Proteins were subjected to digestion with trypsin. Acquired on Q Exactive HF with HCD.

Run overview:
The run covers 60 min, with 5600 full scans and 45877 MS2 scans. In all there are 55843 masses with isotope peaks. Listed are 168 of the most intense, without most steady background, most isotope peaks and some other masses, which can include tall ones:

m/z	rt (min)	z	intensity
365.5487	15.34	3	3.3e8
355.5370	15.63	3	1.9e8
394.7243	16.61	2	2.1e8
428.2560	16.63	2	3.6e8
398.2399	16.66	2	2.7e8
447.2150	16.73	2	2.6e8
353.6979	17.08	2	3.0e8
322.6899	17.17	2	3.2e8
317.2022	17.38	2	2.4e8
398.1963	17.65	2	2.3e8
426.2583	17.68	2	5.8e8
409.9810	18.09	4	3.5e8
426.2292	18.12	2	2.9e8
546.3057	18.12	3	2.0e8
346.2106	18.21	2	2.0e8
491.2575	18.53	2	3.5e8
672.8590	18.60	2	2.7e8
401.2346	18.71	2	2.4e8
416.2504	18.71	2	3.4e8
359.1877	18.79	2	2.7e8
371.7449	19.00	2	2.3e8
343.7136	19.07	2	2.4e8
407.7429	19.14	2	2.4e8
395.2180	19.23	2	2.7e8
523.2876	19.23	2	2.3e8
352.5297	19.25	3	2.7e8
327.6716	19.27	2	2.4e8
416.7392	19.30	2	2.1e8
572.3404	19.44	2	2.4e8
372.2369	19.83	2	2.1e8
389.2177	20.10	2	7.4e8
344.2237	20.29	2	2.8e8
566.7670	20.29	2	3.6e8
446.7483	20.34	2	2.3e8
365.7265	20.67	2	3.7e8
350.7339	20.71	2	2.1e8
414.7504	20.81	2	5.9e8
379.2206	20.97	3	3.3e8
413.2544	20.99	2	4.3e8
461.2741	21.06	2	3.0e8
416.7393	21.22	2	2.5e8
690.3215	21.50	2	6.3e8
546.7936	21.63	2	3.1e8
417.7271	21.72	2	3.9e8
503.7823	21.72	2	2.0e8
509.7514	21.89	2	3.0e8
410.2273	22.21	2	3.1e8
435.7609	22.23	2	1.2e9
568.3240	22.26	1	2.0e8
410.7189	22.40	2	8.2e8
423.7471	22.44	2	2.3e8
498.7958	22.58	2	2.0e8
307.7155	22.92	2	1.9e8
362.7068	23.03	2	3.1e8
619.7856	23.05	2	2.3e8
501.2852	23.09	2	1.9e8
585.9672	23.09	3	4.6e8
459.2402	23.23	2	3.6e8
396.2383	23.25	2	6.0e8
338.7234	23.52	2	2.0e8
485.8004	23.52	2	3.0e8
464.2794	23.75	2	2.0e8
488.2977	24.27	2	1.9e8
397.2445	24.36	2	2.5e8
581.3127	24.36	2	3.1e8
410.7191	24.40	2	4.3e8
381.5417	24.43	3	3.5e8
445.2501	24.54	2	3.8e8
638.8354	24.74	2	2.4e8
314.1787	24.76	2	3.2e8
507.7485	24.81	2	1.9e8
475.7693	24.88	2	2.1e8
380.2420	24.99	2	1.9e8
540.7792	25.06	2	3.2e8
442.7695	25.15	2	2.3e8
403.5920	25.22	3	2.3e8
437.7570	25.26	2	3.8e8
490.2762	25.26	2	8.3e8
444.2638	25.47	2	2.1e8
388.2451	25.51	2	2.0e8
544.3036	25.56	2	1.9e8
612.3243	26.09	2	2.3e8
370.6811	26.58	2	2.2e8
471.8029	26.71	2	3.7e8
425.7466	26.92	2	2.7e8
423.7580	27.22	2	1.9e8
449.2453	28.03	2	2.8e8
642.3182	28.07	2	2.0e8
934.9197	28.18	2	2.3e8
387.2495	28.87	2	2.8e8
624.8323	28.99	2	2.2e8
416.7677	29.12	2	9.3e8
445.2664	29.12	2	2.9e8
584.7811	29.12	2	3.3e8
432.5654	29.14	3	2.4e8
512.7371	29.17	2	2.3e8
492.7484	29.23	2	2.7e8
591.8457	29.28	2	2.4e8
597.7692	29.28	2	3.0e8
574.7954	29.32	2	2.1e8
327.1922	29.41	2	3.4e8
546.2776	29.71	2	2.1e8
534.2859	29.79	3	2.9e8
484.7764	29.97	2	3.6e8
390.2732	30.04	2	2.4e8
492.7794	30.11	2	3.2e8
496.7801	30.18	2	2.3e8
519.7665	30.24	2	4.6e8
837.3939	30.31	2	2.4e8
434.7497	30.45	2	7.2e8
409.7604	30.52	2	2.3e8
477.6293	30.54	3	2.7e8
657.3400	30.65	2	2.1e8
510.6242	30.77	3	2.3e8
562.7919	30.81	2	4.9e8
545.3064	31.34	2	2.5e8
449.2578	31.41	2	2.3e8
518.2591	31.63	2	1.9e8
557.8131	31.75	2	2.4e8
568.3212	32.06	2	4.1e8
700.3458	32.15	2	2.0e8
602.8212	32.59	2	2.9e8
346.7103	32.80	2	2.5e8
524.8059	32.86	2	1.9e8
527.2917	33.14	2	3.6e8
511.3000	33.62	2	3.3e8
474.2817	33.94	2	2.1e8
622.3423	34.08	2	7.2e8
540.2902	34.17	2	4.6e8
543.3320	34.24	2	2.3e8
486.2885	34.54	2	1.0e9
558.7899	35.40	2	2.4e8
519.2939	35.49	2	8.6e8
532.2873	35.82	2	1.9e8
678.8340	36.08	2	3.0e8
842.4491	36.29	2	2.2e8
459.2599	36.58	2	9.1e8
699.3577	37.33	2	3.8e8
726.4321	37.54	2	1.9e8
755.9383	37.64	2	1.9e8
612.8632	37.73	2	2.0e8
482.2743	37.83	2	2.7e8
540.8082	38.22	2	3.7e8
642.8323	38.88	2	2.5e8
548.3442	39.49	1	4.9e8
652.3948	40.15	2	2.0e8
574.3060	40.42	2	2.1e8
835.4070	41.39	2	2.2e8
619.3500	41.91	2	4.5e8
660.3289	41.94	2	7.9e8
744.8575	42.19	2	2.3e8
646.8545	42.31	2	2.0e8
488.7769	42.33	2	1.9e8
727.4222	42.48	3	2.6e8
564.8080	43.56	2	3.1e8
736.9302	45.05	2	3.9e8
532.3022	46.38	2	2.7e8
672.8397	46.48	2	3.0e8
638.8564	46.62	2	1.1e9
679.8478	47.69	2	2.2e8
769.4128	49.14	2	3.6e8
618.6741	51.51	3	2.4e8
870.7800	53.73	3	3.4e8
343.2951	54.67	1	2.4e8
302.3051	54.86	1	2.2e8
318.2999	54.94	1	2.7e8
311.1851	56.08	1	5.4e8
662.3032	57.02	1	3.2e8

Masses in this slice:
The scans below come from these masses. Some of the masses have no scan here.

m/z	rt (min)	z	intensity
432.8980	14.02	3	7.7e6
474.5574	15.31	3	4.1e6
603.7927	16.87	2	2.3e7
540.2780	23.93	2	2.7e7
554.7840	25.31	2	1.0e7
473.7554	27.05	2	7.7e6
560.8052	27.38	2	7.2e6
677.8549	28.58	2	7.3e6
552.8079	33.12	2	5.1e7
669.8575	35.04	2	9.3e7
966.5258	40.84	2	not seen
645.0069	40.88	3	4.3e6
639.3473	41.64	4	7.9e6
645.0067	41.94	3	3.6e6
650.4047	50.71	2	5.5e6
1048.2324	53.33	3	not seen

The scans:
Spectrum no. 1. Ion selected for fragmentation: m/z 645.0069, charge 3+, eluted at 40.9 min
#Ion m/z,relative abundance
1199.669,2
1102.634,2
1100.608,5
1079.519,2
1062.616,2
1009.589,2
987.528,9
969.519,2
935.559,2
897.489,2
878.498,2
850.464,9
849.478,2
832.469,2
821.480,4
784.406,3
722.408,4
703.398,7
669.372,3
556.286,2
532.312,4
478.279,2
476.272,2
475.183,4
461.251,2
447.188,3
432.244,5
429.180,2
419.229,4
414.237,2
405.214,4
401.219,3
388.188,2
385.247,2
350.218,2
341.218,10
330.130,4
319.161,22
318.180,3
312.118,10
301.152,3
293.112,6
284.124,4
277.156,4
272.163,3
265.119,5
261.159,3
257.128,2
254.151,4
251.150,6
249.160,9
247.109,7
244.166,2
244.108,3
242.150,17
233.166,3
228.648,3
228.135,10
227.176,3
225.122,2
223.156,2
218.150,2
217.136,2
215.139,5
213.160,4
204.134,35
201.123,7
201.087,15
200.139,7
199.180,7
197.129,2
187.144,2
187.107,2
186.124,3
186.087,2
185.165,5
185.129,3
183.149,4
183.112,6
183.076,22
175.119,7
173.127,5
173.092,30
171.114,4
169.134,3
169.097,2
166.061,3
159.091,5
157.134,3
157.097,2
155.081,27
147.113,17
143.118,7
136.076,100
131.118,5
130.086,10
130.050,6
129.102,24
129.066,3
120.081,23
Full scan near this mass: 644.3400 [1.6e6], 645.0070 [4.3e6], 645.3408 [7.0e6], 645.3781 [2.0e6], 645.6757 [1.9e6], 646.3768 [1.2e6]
Top hit: EAEYLQVIHFGTLLN[+0.9840]GK
Match probability: 99%
Assigned peaks: immonium F (120.08), y1-18 (129.10), y1-17 (130.09), immonium Y (136.08), y1 (147.11), a2 (173.09), b2-18 (183.08), VI-28 internal (185.17), y2-18 (186.12), y2-17 (187.11), TL-28 internal (187.14), TL-18 internal (197.13), LL-28 internal (199.18), QV-28 internal (200.14), b2 (201.09), y2 (204.13), VI internal (213.16), TL internal (215.14), IH-28 internal (223.16), LL internal (227.18), QV internal (228.14), LQ internal (242.15), YL-28 internal (249.16), IH internal (251.15), EY-28 internal (265.12), YL internal (277.16), EY internal (293.11), y3-18 (301.15), b3-18 (312.12), y3 (319.16), b3 (330.13), LQV internal (341.22), VIH internal (350.22), GTLL internal (385.25), YLQ internal (405.21), y4-18 (414.24), FGTL internal (419.23), y4 (432.24), b4-18 (475.18), QVIH internal (478.28), y7 (703.40), y8 (850.46), y9-18 (969.52), y9 (987.53), y10 (1100.61), y11 (1199.67)

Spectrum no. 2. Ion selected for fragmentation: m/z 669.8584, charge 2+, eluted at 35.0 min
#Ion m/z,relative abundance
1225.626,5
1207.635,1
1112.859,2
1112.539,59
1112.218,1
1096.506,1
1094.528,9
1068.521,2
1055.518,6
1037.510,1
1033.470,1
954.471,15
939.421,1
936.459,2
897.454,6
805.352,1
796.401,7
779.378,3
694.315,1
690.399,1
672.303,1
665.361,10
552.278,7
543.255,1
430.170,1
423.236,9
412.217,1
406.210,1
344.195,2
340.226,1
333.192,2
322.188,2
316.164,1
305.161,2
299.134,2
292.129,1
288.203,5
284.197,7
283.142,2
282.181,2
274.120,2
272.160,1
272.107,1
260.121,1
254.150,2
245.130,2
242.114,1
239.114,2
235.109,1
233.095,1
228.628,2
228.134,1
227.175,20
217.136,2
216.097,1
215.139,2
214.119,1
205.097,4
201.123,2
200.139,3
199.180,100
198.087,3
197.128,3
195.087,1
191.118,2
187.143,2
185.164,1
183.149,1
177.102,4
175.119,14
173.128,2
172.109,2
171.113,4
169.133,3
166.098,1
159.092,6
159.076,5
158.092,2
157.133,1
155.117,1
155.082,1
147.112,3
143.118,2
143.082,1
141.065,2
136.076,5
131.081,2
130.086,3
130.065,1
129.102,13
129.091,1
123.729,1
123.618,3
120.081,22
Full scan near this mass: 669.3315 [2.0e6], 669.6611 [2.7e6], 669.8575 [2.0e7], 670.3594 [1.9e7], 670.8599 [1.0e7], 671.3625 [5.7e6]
Top hit: IIGTGTMLETFR
Match probability: 99%
Assigned peaks: immonium F (120.08), GT-28 internal (131.08), GT-18 internal (141.07), IG-28 internal (143.12), y1-17 (158.09), GT internal (159.08), IG internal (171.11), y1 (175.12), GTG-18 internal (198.09), a2 (199.18), GTG internal (216.10), ML-28 internal (217.14), b2 (227.18), TM internal (233.10), ML internal (245.13), IGT-18 internal (254.15), IGT internal (272.16), b3 (284.20), y2-17 (305.16), y2 (322.19), y3-17 (406.21), y3 (423.24), y4 (552.28), y5 (665.36), y6-17 (779.38), y6 (796.40), y7 (897.45), y8-18 (936.46), y8 (954.47), y9-18 (1037.51), y9 (1055.52), y10-18 (1094.53), y10 (1112.54), y11 (1225.63)

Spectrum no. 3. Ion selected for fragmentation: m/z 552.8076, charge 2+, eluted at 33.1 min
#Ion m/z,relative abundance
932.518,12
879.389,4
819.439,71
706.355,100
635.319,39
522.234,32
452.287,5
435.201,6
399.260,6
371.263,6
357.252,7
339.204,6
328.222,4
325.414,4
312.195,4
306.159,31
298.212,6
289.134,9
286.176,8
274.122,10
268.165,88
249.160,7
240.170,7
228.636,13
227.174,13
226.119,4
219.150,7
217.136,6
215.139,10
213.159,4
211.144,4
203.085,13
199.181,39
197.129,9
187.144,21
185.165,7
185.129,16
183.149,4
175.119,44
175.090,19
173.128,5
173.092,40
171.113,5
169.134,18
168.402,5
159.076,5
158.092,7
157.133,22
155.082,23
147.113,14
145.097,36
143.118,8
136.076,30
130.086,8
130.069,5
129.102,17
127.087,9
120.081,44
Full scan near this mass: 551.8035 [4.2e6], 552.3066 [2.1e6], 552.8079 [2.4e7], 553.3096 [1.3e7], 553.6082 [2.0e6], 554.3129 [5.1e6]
Top hit: ATILALSEMR
Match probability: 99%
Assigned peaks: a2 (145.10), b2-18 (155.08), LA-28 internal (157.13), y1-17 (158.09), b2 (173.09), y1 (175.12), LA internal (185.13), TI-28 internal (187.14), TI-18 internal (197.13), IL-28 internal (199.18), TI internal (215.14), IL internal (227.17), b3-18 (268.17), b3 (286.18), y2-17 (289.13), ILA internal (298.21), y2 (306.16), TIL internal (328.22), a4 (371.26), b4 (399.26), y3 (435.20), b5-18 (452.29), y4 (522.23), y5 (635.32), y6 (706.36), y7 (819.44), y8 (932.52)

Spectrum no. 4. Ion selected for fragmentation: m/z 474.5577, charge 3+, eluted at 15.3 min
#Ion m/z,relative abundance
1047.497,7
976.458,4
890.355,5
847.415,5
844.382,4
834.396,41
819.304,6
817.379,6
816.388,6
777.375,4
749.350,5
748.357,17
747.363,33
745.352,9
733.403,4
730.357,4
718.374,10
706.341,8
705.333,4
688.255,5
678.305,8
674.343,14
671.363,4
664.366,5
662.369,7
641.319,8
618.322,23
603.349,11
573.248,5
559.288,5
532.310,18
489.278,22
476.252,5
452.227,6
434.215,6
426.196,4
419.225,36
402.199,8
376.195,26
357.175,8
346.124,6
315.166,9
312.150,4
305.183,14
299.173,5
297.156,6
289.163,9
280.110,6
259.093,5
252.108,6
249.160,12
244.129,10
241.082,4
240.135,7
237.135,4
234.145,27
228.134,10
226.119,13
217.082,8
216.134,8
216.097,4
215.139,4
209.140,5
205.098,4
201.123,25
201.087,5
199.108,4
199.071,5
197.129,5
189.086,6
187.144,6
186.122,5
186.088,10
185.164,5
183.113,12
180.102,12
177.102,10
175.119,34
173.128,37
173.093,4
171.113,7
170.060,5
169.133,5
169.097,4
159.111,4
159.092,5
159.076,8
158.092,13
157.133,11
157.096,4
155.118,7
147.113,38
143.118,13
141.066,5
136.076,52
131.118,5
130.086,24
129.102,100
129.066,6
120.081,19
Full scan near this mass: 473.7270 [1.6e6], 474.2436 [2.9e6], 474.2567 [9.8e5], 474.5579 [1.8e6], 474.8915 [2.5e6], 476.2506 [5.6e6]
Top hit: MDKAEEDAINASK
Match probability: 99%
Assigned peaks: y1-18 (129.10), y1-17 (130.09), y1 (147.11), y2-18 (216.13), y2 (234.15), y3 (305.18), y4-17 (402.20), y4 (419.23), y5 (532.31), y6 (603.35), y7 (718.37), y8 (847.42), b8 (890.36), y9 (976.46), y10 (1047.50)
Probable second peptide in the scan: LSEELSGGR/2 at m/z 474.24, with y1 (175.12), b2 (201.12), y3 (289.16), y4 (376.20), y5 (489.28), y6 (618.32), y7 (747.36), y8 (834.40)

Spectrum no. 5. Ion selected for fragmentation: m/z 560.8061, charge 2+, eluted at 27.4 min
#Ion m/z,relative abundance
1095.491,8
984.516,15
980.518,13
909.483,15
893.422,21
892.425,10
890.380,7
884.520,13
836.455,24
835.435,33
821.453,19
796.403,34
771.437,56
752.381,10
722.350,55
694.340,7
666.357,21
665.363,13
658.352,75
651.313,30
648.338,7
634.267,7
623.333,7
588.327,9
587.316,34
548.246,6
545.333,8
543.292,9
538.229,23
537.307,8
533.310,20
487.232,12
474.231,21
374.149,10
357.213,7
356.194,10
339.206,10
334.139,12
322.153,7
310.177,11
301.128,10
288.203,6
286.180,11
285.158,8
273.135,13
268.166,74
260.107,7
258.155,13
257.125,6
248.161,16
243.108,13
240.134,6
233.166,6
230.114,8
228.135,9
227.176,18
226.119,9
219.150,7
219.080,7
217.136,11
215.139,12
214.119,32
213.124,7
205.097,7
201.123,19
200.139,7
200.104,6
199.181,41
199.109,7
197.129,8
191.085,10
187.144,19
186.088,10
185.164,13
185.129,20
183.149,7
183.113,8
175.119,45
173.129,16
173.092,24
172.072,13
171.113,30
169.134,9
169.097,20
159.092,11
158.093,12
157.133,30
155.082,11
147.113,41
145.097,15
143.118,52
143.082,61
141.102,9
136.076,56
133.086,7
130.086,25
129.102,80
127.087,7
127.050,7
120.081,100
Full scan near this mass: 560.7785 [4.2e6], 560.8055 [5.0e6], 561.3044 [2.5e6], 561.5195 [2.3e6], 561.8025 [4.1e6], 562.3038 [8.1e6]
Against scan 3, the neutral mass is about 16.00 Da heavier. Recurring here: that scan's b2, b3 and y1. Moved by the same mass: that scan's y2 to 322.15, y4 to 538.23, y5 to 651.31, y6 to 722.35, y7 to 835.44.
Top hit: ATILALSEM[+15.9949]R
Match probability: 99%
Assigned peaks: a2 (145.10), b2-18 (155.08), y1-17 (158.09), b2 (173.09), y1 (175.12), y2-64 (258.16), b3-18 (268.17), b3 (286.18), y2 (322.15), y4-64 (474.23), y4 (538.23), y5-64 (587.32), y5 (651.31), y6-64 (658.35), y6 (722.35), y7-64 (771.44), y7 (835.44), y8-64 (884.52)
Probable second peptide in the scan: AAALMQNLYK/2 at m/z 561.80, with b2 (143.08), y1 (147.11), b3 (214.12), y2 (310.18), y4 (537.31), y5 (665.36), y6 (796.40), y7 (909.48), y8 (980.52)

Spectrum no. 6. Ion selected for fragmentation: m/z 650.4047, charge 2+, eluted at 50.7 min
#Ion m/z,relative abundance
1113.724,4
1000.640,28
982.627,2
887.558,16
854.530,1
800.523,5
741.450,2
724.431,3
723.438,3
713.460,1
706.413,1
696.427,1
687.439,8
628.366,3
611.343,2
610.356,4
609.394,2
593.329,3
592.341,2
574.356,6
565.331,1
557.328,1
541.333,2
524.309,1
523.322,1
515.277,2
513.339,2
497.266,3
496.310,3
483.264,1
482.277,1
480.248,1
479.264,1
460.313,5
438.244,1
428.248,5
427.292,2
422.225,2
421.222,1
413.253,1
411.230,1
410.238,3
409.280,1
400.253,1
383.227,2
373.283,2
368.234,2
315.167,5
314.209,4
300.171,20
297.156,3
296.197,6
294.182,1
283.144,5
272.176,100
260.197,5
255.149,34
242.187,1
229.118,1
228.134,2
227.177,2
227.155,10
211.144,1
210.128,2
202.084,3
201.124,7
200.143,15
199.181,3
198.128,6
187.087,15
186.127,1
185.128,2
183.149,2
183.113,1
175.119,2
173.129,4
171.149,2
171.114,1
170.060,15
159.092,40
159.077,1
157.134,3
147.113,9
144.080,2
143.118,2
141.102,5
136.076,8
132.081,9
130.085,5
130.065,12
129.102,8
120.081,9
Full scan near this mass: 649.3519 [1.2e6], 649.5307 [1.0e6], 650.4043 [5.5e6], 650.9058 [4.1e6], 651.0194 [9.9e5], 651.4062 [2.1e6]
Top hit: WILSLLNSLIK
Match probability: 99%
Assigned peaks: y1-18 (129.10), y1-17 (130.09), y1 (147.11), immonium W (159.09), LS-28 internal (173.13), LS-18 internal (183.11), IL-28 internal (199.18), LS internal (201.12), NS internal (202.08), IL internal (227.18), LN internal (228.13), y2-18 (242.19), y2 (260.20), a2 (272.18), ILS-18 internal (296.20), LNS-18 internal (297.16), b2 (300.17), ILS internal (314.21), LNS internal (315.17), y3 (373.28), b3 (413.25), ILSL internal (427.29), SLLN internal (428.25), y4 (460.31), b4-18 (482.28), y5-17 (557.33), y5 (574.36), y6 (687.44), y7 (800.52), y8 (887.56), y9-18 (982.63), y9 (1000.64), y10 (1113.72)

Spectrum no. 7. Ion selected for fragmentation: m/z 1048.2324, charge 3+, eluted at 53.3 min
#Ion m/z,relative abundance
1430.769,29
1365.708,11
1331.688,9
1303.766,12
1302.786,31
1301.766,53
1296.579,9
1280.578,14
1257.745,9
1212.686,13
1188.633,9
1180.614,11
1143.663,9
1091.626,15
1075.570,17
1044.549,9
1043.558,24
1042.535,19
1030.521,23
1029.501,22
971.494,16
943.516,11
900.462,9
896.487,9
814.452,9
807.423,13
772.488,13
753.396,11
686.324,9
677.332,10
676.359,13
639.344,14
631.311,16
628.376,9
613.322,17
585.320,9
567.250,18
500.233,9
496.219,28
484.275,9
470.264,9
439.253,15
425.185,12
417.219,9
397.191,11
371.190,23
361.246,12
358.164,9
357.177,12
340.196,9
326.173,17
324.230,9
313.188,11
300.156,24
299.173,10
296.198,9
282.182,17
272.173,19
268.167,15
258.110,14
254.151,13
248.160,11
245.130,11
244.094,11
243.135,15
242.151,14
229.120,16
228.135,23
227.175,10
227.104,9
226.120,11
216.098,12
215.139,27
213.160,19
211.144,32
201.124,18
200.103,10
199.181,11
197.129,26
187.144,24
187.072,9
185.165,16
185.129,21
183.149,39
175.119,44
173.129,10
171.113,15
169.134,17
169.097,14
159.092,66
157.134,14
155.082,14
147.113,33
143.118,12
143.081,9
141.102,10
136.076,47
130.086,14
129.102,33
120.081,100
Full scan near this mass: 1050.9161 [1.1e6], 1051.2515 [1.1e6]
Top hit: ALDALEPNKEVAGGFAAWPLDLLIDYVLK picked at isotope +1
Match probability: 90%
Assigned peaks: immonium F (120.08), y1-18 (129.10), y1-17 (130.09), immonium Y (136.08), y1 (147.11), a2 (157.13), immonium W (159.09), b2 (185.13), VAG internal (228.14), b3 (300.16), PLD internal (326.17), PNK internal (340.20), EVAG internal (357.18), b4 (371.19), PLDL internal (439.25), b5 (484.28), a6 (585.32), b6 (613.32), PNKEVA internal (639.34), y9 (1091.63), b11 (1180.61), y11 (1301.77), b14 (1365.71)

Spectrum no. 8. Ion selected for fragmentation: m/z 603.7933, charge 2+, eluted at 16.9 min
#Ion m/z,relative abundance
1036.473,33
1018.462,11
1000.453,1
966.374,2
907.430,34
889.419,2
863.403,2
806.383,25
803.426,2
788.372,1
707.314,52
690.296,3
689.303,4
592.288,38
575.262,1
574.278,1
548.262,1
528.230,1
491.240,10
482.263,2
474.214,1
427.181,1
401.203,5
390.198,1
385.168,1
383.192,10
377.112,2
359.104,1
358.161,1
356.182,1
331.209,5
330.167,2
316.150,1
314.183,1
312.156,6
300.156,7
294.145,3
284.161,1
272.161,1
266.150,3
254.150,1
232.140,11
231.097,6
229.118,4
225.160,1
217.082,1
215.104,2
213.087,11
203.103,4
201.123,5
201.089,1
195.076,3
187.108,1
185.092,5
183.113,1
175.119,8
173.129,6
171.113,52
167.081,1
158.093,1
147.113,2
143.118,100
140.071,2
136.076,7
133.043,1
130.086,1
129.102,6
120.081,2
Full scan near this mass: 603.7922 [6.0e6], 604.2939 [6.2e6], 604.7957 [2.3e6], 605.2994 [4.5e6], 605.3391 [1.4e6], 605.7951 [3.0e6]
Top hit: AVETVDTC[+57.0215]VGR
Match probability: 99%
Assigned peaks: immonium C(cam) (133.04), a2 (143.12), y1-17 (158.09), b2 (171.11), TV-28 internal (173.13), y1 (175.12), TV-18 internal (183.11), VD-28 internal (187.11), TV internal (201.12), ET-28 internal (203.10), ET-18 internal (213.09), VD internal (215.10), DT internal (217.08), VE internal (229.12), ET internal (231.10), y2 (232.14), a3 (272.16), b3 (300.16), VET-18 internal (312.16), y3-17 (314.18), TVD internal (316.15), VET internal (330.17), y3 (331.21), DTC[+57.0215]-18 internal (359.10), DTC[+57.0215] internal (377.11), b4-18 (383.19), b4 (401.20), y4-17 (474.21), b5-18 (482.26), y4 (491.24), y5-18 (574.28), y5-17 (575.26), y5 (592.29), y6-18 (689.30), y6 (707.31), y7-18 (788.37), y7 (806.38), y8-18 (889.42), y8 (907.43), y9-18 (1018.46), y9 (1036.47)

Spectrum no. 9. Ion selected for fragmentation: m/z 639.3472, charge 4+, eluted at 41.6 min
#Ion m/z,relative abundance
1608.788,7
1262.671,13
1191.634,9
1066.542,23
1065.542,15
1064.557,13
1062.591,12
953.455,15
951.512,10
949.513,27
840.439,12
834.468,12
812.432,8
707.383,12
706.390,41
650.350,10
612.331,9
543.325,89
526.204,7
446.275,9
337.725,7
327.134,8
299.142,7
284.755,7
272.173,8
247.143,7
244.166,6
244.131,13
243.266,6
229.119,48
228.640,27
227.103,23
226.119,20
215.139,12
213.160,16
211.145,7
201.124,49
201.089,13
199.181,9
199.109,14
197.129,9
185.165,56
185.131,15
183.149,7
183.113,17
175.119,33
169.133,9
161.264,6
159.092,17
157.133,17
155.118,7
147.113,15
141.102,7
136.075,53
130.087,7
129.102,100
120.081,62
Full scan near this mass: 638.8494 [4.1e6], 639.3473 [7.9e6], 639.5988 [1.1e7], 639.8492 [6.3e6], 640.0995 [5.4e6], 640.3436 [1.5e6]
Top hit: IDLNRPMPEILAELDKYPVATR
Match probability: 99%
Assigned peaks: immonium Y (136.08), y1 (175.12), a2 (201.12), b2 (229.12), y4 (446.28), y5 (543.33), y6 (706.39), b7 (840.44), y8 (949.51), y9 (1062.59), b9 (1066.54), y10 (1191.63), y11 (1262.67)

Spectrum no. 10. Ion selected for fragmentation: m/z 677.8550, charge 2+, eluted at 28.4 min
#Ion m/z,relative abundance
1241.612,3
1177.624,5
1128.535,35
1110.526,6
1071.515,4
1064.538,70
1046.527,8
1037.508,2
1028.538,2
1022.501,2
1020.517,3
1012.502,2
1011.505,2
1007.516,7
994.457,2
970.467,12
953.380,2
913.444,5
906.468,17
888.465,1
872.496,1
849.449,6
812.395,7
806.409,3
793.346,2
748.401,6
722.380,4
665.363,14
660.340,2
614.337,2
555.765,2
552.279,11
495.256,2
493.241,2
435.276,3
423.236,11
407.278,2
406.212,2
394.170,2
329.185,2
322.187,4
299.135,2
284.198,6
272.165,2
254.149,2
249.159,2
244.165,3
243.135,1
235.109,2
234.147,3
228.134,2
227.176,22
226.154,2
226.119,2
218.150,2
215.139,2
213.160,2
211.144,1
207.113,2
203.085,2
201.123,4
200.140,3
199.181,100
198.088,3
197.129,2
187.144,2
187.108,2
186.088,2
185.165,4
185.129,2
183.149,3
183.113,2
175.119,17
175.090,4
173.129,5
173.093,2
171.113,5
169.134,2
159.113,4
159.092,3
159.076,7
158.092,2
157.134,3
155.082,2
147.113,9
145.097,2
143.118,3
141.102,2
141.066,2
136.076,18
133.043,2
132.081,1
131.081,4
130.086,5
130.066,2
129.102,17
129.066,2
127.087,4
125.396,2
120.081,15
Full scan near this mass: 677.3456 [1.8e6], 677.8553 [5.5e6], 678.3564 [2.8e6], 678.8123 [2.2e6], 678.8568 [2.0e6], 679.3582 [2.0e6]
Against scan 2, the neutral mass is about 15.99 Da heavier. Recurring here: scan 2's b2, b3, y1, y2, y3, y4 and y5. Moved by the same mass: scan 2's y6 to 812.40, y7 to 913.44, y8 to 970.47, y9 to 1071.52, y10 to 1128.54.
Top hit: IIGTGTM[+15.9949]LETFR
Match probability: 99%
Assigned peaks: immonium F (120.08), GT-28 internal (131.08), GT-18 internal (141.07), IG-28 internal (143.12), y1-17 (158.09), GT internal (159.08), IG internal (171.11), y1 (175.12), a2 (199.18), LE-28 internal (215.14), b2 (227.18), LE internal (243.14), b3 (284.20), y2 (322.19), IGTG internal (329.19), y3-17 (406.21), y3 (423.24), y4 (552.28), y10-18^2+ (555.77), y5 (665.36), y6-64 (748.40), y6 (812.40), y7-64 (849.45), y8-64 (906.47), y7 (913.44), y8 (970.47), y9-64 (1007.52), y10-64 (1064.54), y9 (1071.52), y10-18 (1110.53), y10 (1128.54), y11-64 (1177.62), y11 (1241.61)

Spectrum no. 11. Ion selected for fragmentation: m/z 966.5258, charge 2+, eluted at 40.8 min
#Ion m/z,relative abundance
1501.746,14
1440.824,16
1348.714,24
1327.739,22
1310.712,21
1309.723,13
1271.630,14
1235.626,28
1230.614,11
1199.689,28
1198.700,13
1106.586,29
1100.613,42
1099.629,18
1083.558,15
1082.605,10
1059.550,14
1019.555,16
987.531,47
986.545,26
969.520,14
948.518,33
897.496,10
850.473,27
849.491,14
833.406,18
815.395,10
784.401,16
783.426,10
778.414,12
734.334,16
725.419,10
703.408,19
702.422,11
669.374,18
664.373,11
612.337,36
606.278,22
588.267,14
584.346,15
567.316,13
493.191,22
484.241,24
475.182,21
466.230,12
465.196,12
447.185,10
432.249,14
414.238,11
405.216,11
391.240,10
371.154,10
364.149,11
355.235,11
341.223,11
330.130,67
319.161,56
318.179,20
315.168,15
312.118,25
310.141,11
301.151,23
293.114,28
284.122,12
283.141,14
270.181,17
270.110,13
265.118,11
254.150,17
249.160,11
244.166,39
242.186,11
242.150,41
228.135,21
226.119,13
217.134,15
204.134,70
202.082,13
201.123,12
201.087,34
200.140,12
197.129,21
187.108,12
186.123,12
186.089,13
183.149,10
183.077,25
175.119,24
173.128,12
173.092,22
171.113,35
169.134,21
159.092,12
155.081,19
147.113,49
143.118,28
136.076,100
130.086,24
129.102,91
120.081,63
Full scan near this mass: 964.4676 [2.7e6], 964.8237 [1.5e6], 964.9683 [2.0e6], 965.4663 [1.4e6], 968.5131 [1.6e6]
Against scan 1, the neutral mass is about 0.96 Da lighter. Shared peaks include scan 1's b2, b3, y1 and y2. Shifted by that mass: that scan's y7 to 702.42, y8 to 849.49, y9 to 986.55, y10 to 1099.63, y11 to 1198.70.
Top hit: EAEYLQVIHFGTLLNGK
Match probability: 90%
Assigned peaks: immonium F (120.08), y1-18 (129.10), y1-17 (130.09), immonium Y (136.08), y1 (147.11), a2 (173.09), b2-18 (183.08), y2-18 (186.12), y2-17 (187.11), b2 (201.09), y2 (204.13), y3-17 (301.15), b3-18 (312.12), y3 (318.18), b3 (330.13), AEY internal (364.15), YLQ internal (405.22), y4-17 (414.24), a4 (465.20), b4-18 (475.18), b4 (493.19), b5-18 (588.27), b5 (606.28), y7 (702.42), b6 (734.33), b7-18 (815.40), b7 (833.41), y8 (849.49), y9-17 (969.52), y9 (986.55), y10-17 (1082.61), b9 (1083.56), y10 (1099.63), y11 (1198.70), b10 (1230.61), y12-17 (1309.72)

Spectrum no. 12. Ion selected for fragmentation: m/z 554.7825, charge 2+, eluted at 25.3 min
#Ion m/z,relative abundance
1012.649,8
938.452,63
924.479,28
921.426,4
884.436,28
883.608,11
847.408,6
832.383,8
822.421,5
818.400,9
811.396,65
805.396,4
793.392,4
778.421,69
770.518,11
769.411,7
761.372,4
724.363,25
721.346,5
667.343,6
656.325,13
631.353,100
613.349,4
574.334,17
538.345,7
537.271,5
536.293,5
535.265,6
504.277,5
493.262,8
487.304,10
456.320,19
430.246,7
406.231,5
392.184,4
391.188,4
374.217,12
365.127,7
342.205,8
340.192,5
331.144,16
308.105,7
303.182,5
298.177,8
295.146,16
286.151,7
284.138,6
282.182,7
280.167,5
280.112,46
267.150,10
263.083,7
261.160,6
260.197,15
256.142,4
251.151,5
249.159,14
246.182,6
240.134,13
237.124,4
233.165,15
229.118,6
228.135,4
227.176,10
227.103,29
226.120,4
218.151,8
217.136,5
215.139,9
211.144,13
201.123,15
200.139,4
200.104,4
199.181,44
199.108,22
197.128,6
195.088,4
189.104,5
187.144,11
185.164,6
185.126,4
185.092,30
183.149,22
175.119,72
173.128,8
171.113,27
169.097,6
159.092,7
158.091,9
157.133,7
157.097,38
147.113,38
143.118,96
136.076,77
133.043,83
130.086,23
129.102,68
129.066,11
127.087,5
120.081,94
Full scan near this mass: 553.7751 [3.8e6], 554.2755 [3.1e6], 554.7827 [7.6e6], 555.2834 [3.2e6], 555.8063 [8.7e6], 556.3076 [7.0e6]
Top hit: AVC[+57.0215]FGSLAQR
Match probability: 99%
Assigned peaks: immonium F (120.08), immonium C(cam) (133.04), a2 (143.12), y1-17 (158.09), b2 (171.11), y1 (175.12), y2-17 (286.15), b3 (331.14), C[+57.0215]FG internal (365.13), y3 (374.22), y4 (487.30), y5 (574.33), y6-18 (613.35), y6 (631.35), y7 (778.42), y8-17 (921.43), y8 (938.45)

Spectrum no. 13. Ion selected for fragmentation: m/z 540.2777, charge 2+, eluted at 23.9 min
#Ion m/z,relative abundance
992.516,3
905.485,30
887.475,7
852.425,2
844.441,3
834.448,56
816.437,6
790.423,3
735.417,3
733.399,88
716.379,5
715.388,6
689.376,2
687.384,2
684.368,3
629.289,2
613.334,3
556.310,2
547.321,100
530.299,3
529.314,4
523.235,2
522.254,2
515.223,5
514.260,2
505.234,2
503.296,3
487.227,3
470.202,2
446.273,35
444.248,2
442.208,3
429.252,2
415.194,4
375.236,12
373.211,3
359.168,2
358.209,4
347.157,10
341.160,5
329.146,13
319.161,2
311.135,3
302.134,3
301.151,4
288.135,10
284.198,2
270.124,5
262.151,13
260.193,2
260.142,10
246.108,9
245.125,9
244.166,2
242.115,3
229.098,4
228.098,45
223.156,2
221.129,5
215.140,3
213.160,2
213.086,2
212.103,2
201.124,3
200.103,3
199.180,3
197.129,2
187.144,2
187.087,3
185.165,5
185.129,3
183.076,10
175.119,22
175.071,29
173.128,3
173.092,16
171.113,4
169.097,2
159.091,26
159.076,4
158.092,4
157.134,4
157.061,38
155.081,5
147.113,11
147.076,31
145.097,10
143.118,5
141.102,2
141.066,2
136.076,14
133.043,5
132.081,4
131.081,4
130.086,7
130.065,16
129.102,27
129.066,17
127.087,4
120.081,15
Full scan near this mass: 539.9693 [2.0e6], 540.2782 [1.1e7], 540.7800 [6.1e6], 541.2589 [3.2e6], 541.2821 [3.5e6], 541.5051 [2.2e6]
Top hit: SSATWTALSR
Match probability: 99%
Assigned peaks: SA-28 internal (131.08), SA-18 internal (141.07), AT-28 internal (145.10), a2 (147.08), AT-18 internal (155.08), b2-18 (157.06), AL-28 internal (157.13), y1-17 (158.09), SA internal (159.08), immonium W (159.09), AT internal (173.09), LS-28 internal (173.13), b2 (175.07), y1 (175.12), AL internal (185.13), LS internal (201.12), b3-18 (228.10), y2-17 (245.13), b3 (246.11), TW-28 internal (260.14), y2 (262.15), TW-18 internal (270.12), TW internal (288.14), a4 (319.16), b4-18 (329.15), b4 (347.16), y3-17 (358.21), TALS internal (373.21), y3 (375.24), y4 (446.27), b5-18 (515.22), y5-18 (529.31), y5-17 (530.30), y5 (547.32), y6-18 (715.39), y6-17 (716.38), y6 (733.40), y7-18 (816.44), y7 (834.45), y8-18 (887.48), y8 (905.49), y9 (992.52)

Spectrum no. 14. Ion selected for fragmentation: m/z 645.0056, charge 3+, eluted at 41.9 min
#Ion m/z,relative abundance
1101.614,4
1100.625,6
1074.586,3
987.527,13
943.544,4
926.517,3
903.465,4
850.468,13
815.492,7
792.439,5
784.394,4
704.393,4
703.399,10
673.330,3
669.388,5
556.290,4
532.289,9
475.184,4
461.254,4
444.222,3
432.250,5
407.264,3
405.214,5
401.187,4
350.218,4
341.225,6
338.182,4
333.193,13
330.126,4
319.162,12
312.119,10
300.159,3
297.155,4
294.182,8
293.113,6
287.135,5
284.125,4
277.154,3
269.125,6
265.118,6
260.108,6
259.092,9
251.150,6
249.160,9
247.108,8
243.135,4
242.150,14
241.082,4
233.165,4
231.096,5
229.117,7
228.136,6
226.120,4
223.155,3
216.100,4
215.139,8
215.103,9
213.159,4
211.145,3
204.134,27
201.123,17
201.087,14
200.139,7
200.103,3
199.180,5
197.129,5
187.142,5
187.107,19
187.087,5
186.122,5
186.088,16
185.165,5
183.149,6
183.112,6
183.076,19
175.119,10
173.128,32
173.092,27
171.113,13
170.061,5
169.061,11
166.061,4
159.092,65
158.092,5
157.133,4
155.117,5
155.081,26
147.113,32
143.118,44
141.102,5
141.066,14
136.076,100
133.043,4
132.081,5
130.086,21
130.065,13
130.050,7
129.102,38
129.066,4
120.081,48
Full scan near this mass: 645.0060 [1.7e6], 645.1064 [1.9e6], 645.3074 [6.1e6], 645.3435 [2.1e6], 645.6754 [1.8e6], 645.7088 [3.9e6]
The same precursor as scan 1. The peaks in common include scan 1's b3, y1, y2, y3, y4, y7, y8 and y9.
Top hit: EAEYLQVIHFGTLLN[+0.9840]GK
Match probability: 99%
Assigned peaks: immonium F (120.08), y1-18 (129.10), y1-17 (130.09), immonium Y (136.08), y1 (147.11), a2 (173.09), b2-18 (183.08), y2-17 (187.11), b2 (201.09), y2 (204.13), b3-18 (312.12), y3 (319.16), b3 (330.13), VIH internal (350.22), YLQ internal (405.21), y4 (432.25), b4-18 (475.18), y7 (703.40), y8 (850.47), y9 (987.53)

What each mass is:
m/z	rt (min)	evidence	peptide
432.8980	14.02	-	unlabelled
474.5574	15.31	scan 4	MDKAEEDAINASK
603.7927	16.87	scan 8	AVETVDTC[+57.0215]VGR
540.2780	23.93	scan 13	SSATWTALSR
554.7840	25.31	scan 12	AVC[+57.0215]FGSLAQR
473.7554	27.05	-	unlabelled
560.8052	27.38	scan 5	ATILALSEM[+15.9949]R
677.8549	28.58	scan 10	IIGTGTM[+15.9949]LETFR
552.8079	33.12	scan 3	ATILALSEMR
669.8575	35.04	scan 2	IIGTGTMLETFR
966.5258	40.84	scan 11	EAEYLQVIHFGTLLNGK
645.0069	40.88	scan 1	EAEYLQVIHFGTLLN[+0.9840]GK
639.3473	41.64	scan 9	IDLNRPMPEILAELDKYPVATR
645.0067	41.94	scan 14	EAEYLQVIHFGTLLN[+0.9840]GK
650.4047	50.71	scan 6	WILSLLNSLIK
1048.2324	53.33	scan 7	ALDALEPNKEVAGGFAAWPLDLLIDYVLK picked at isotope +1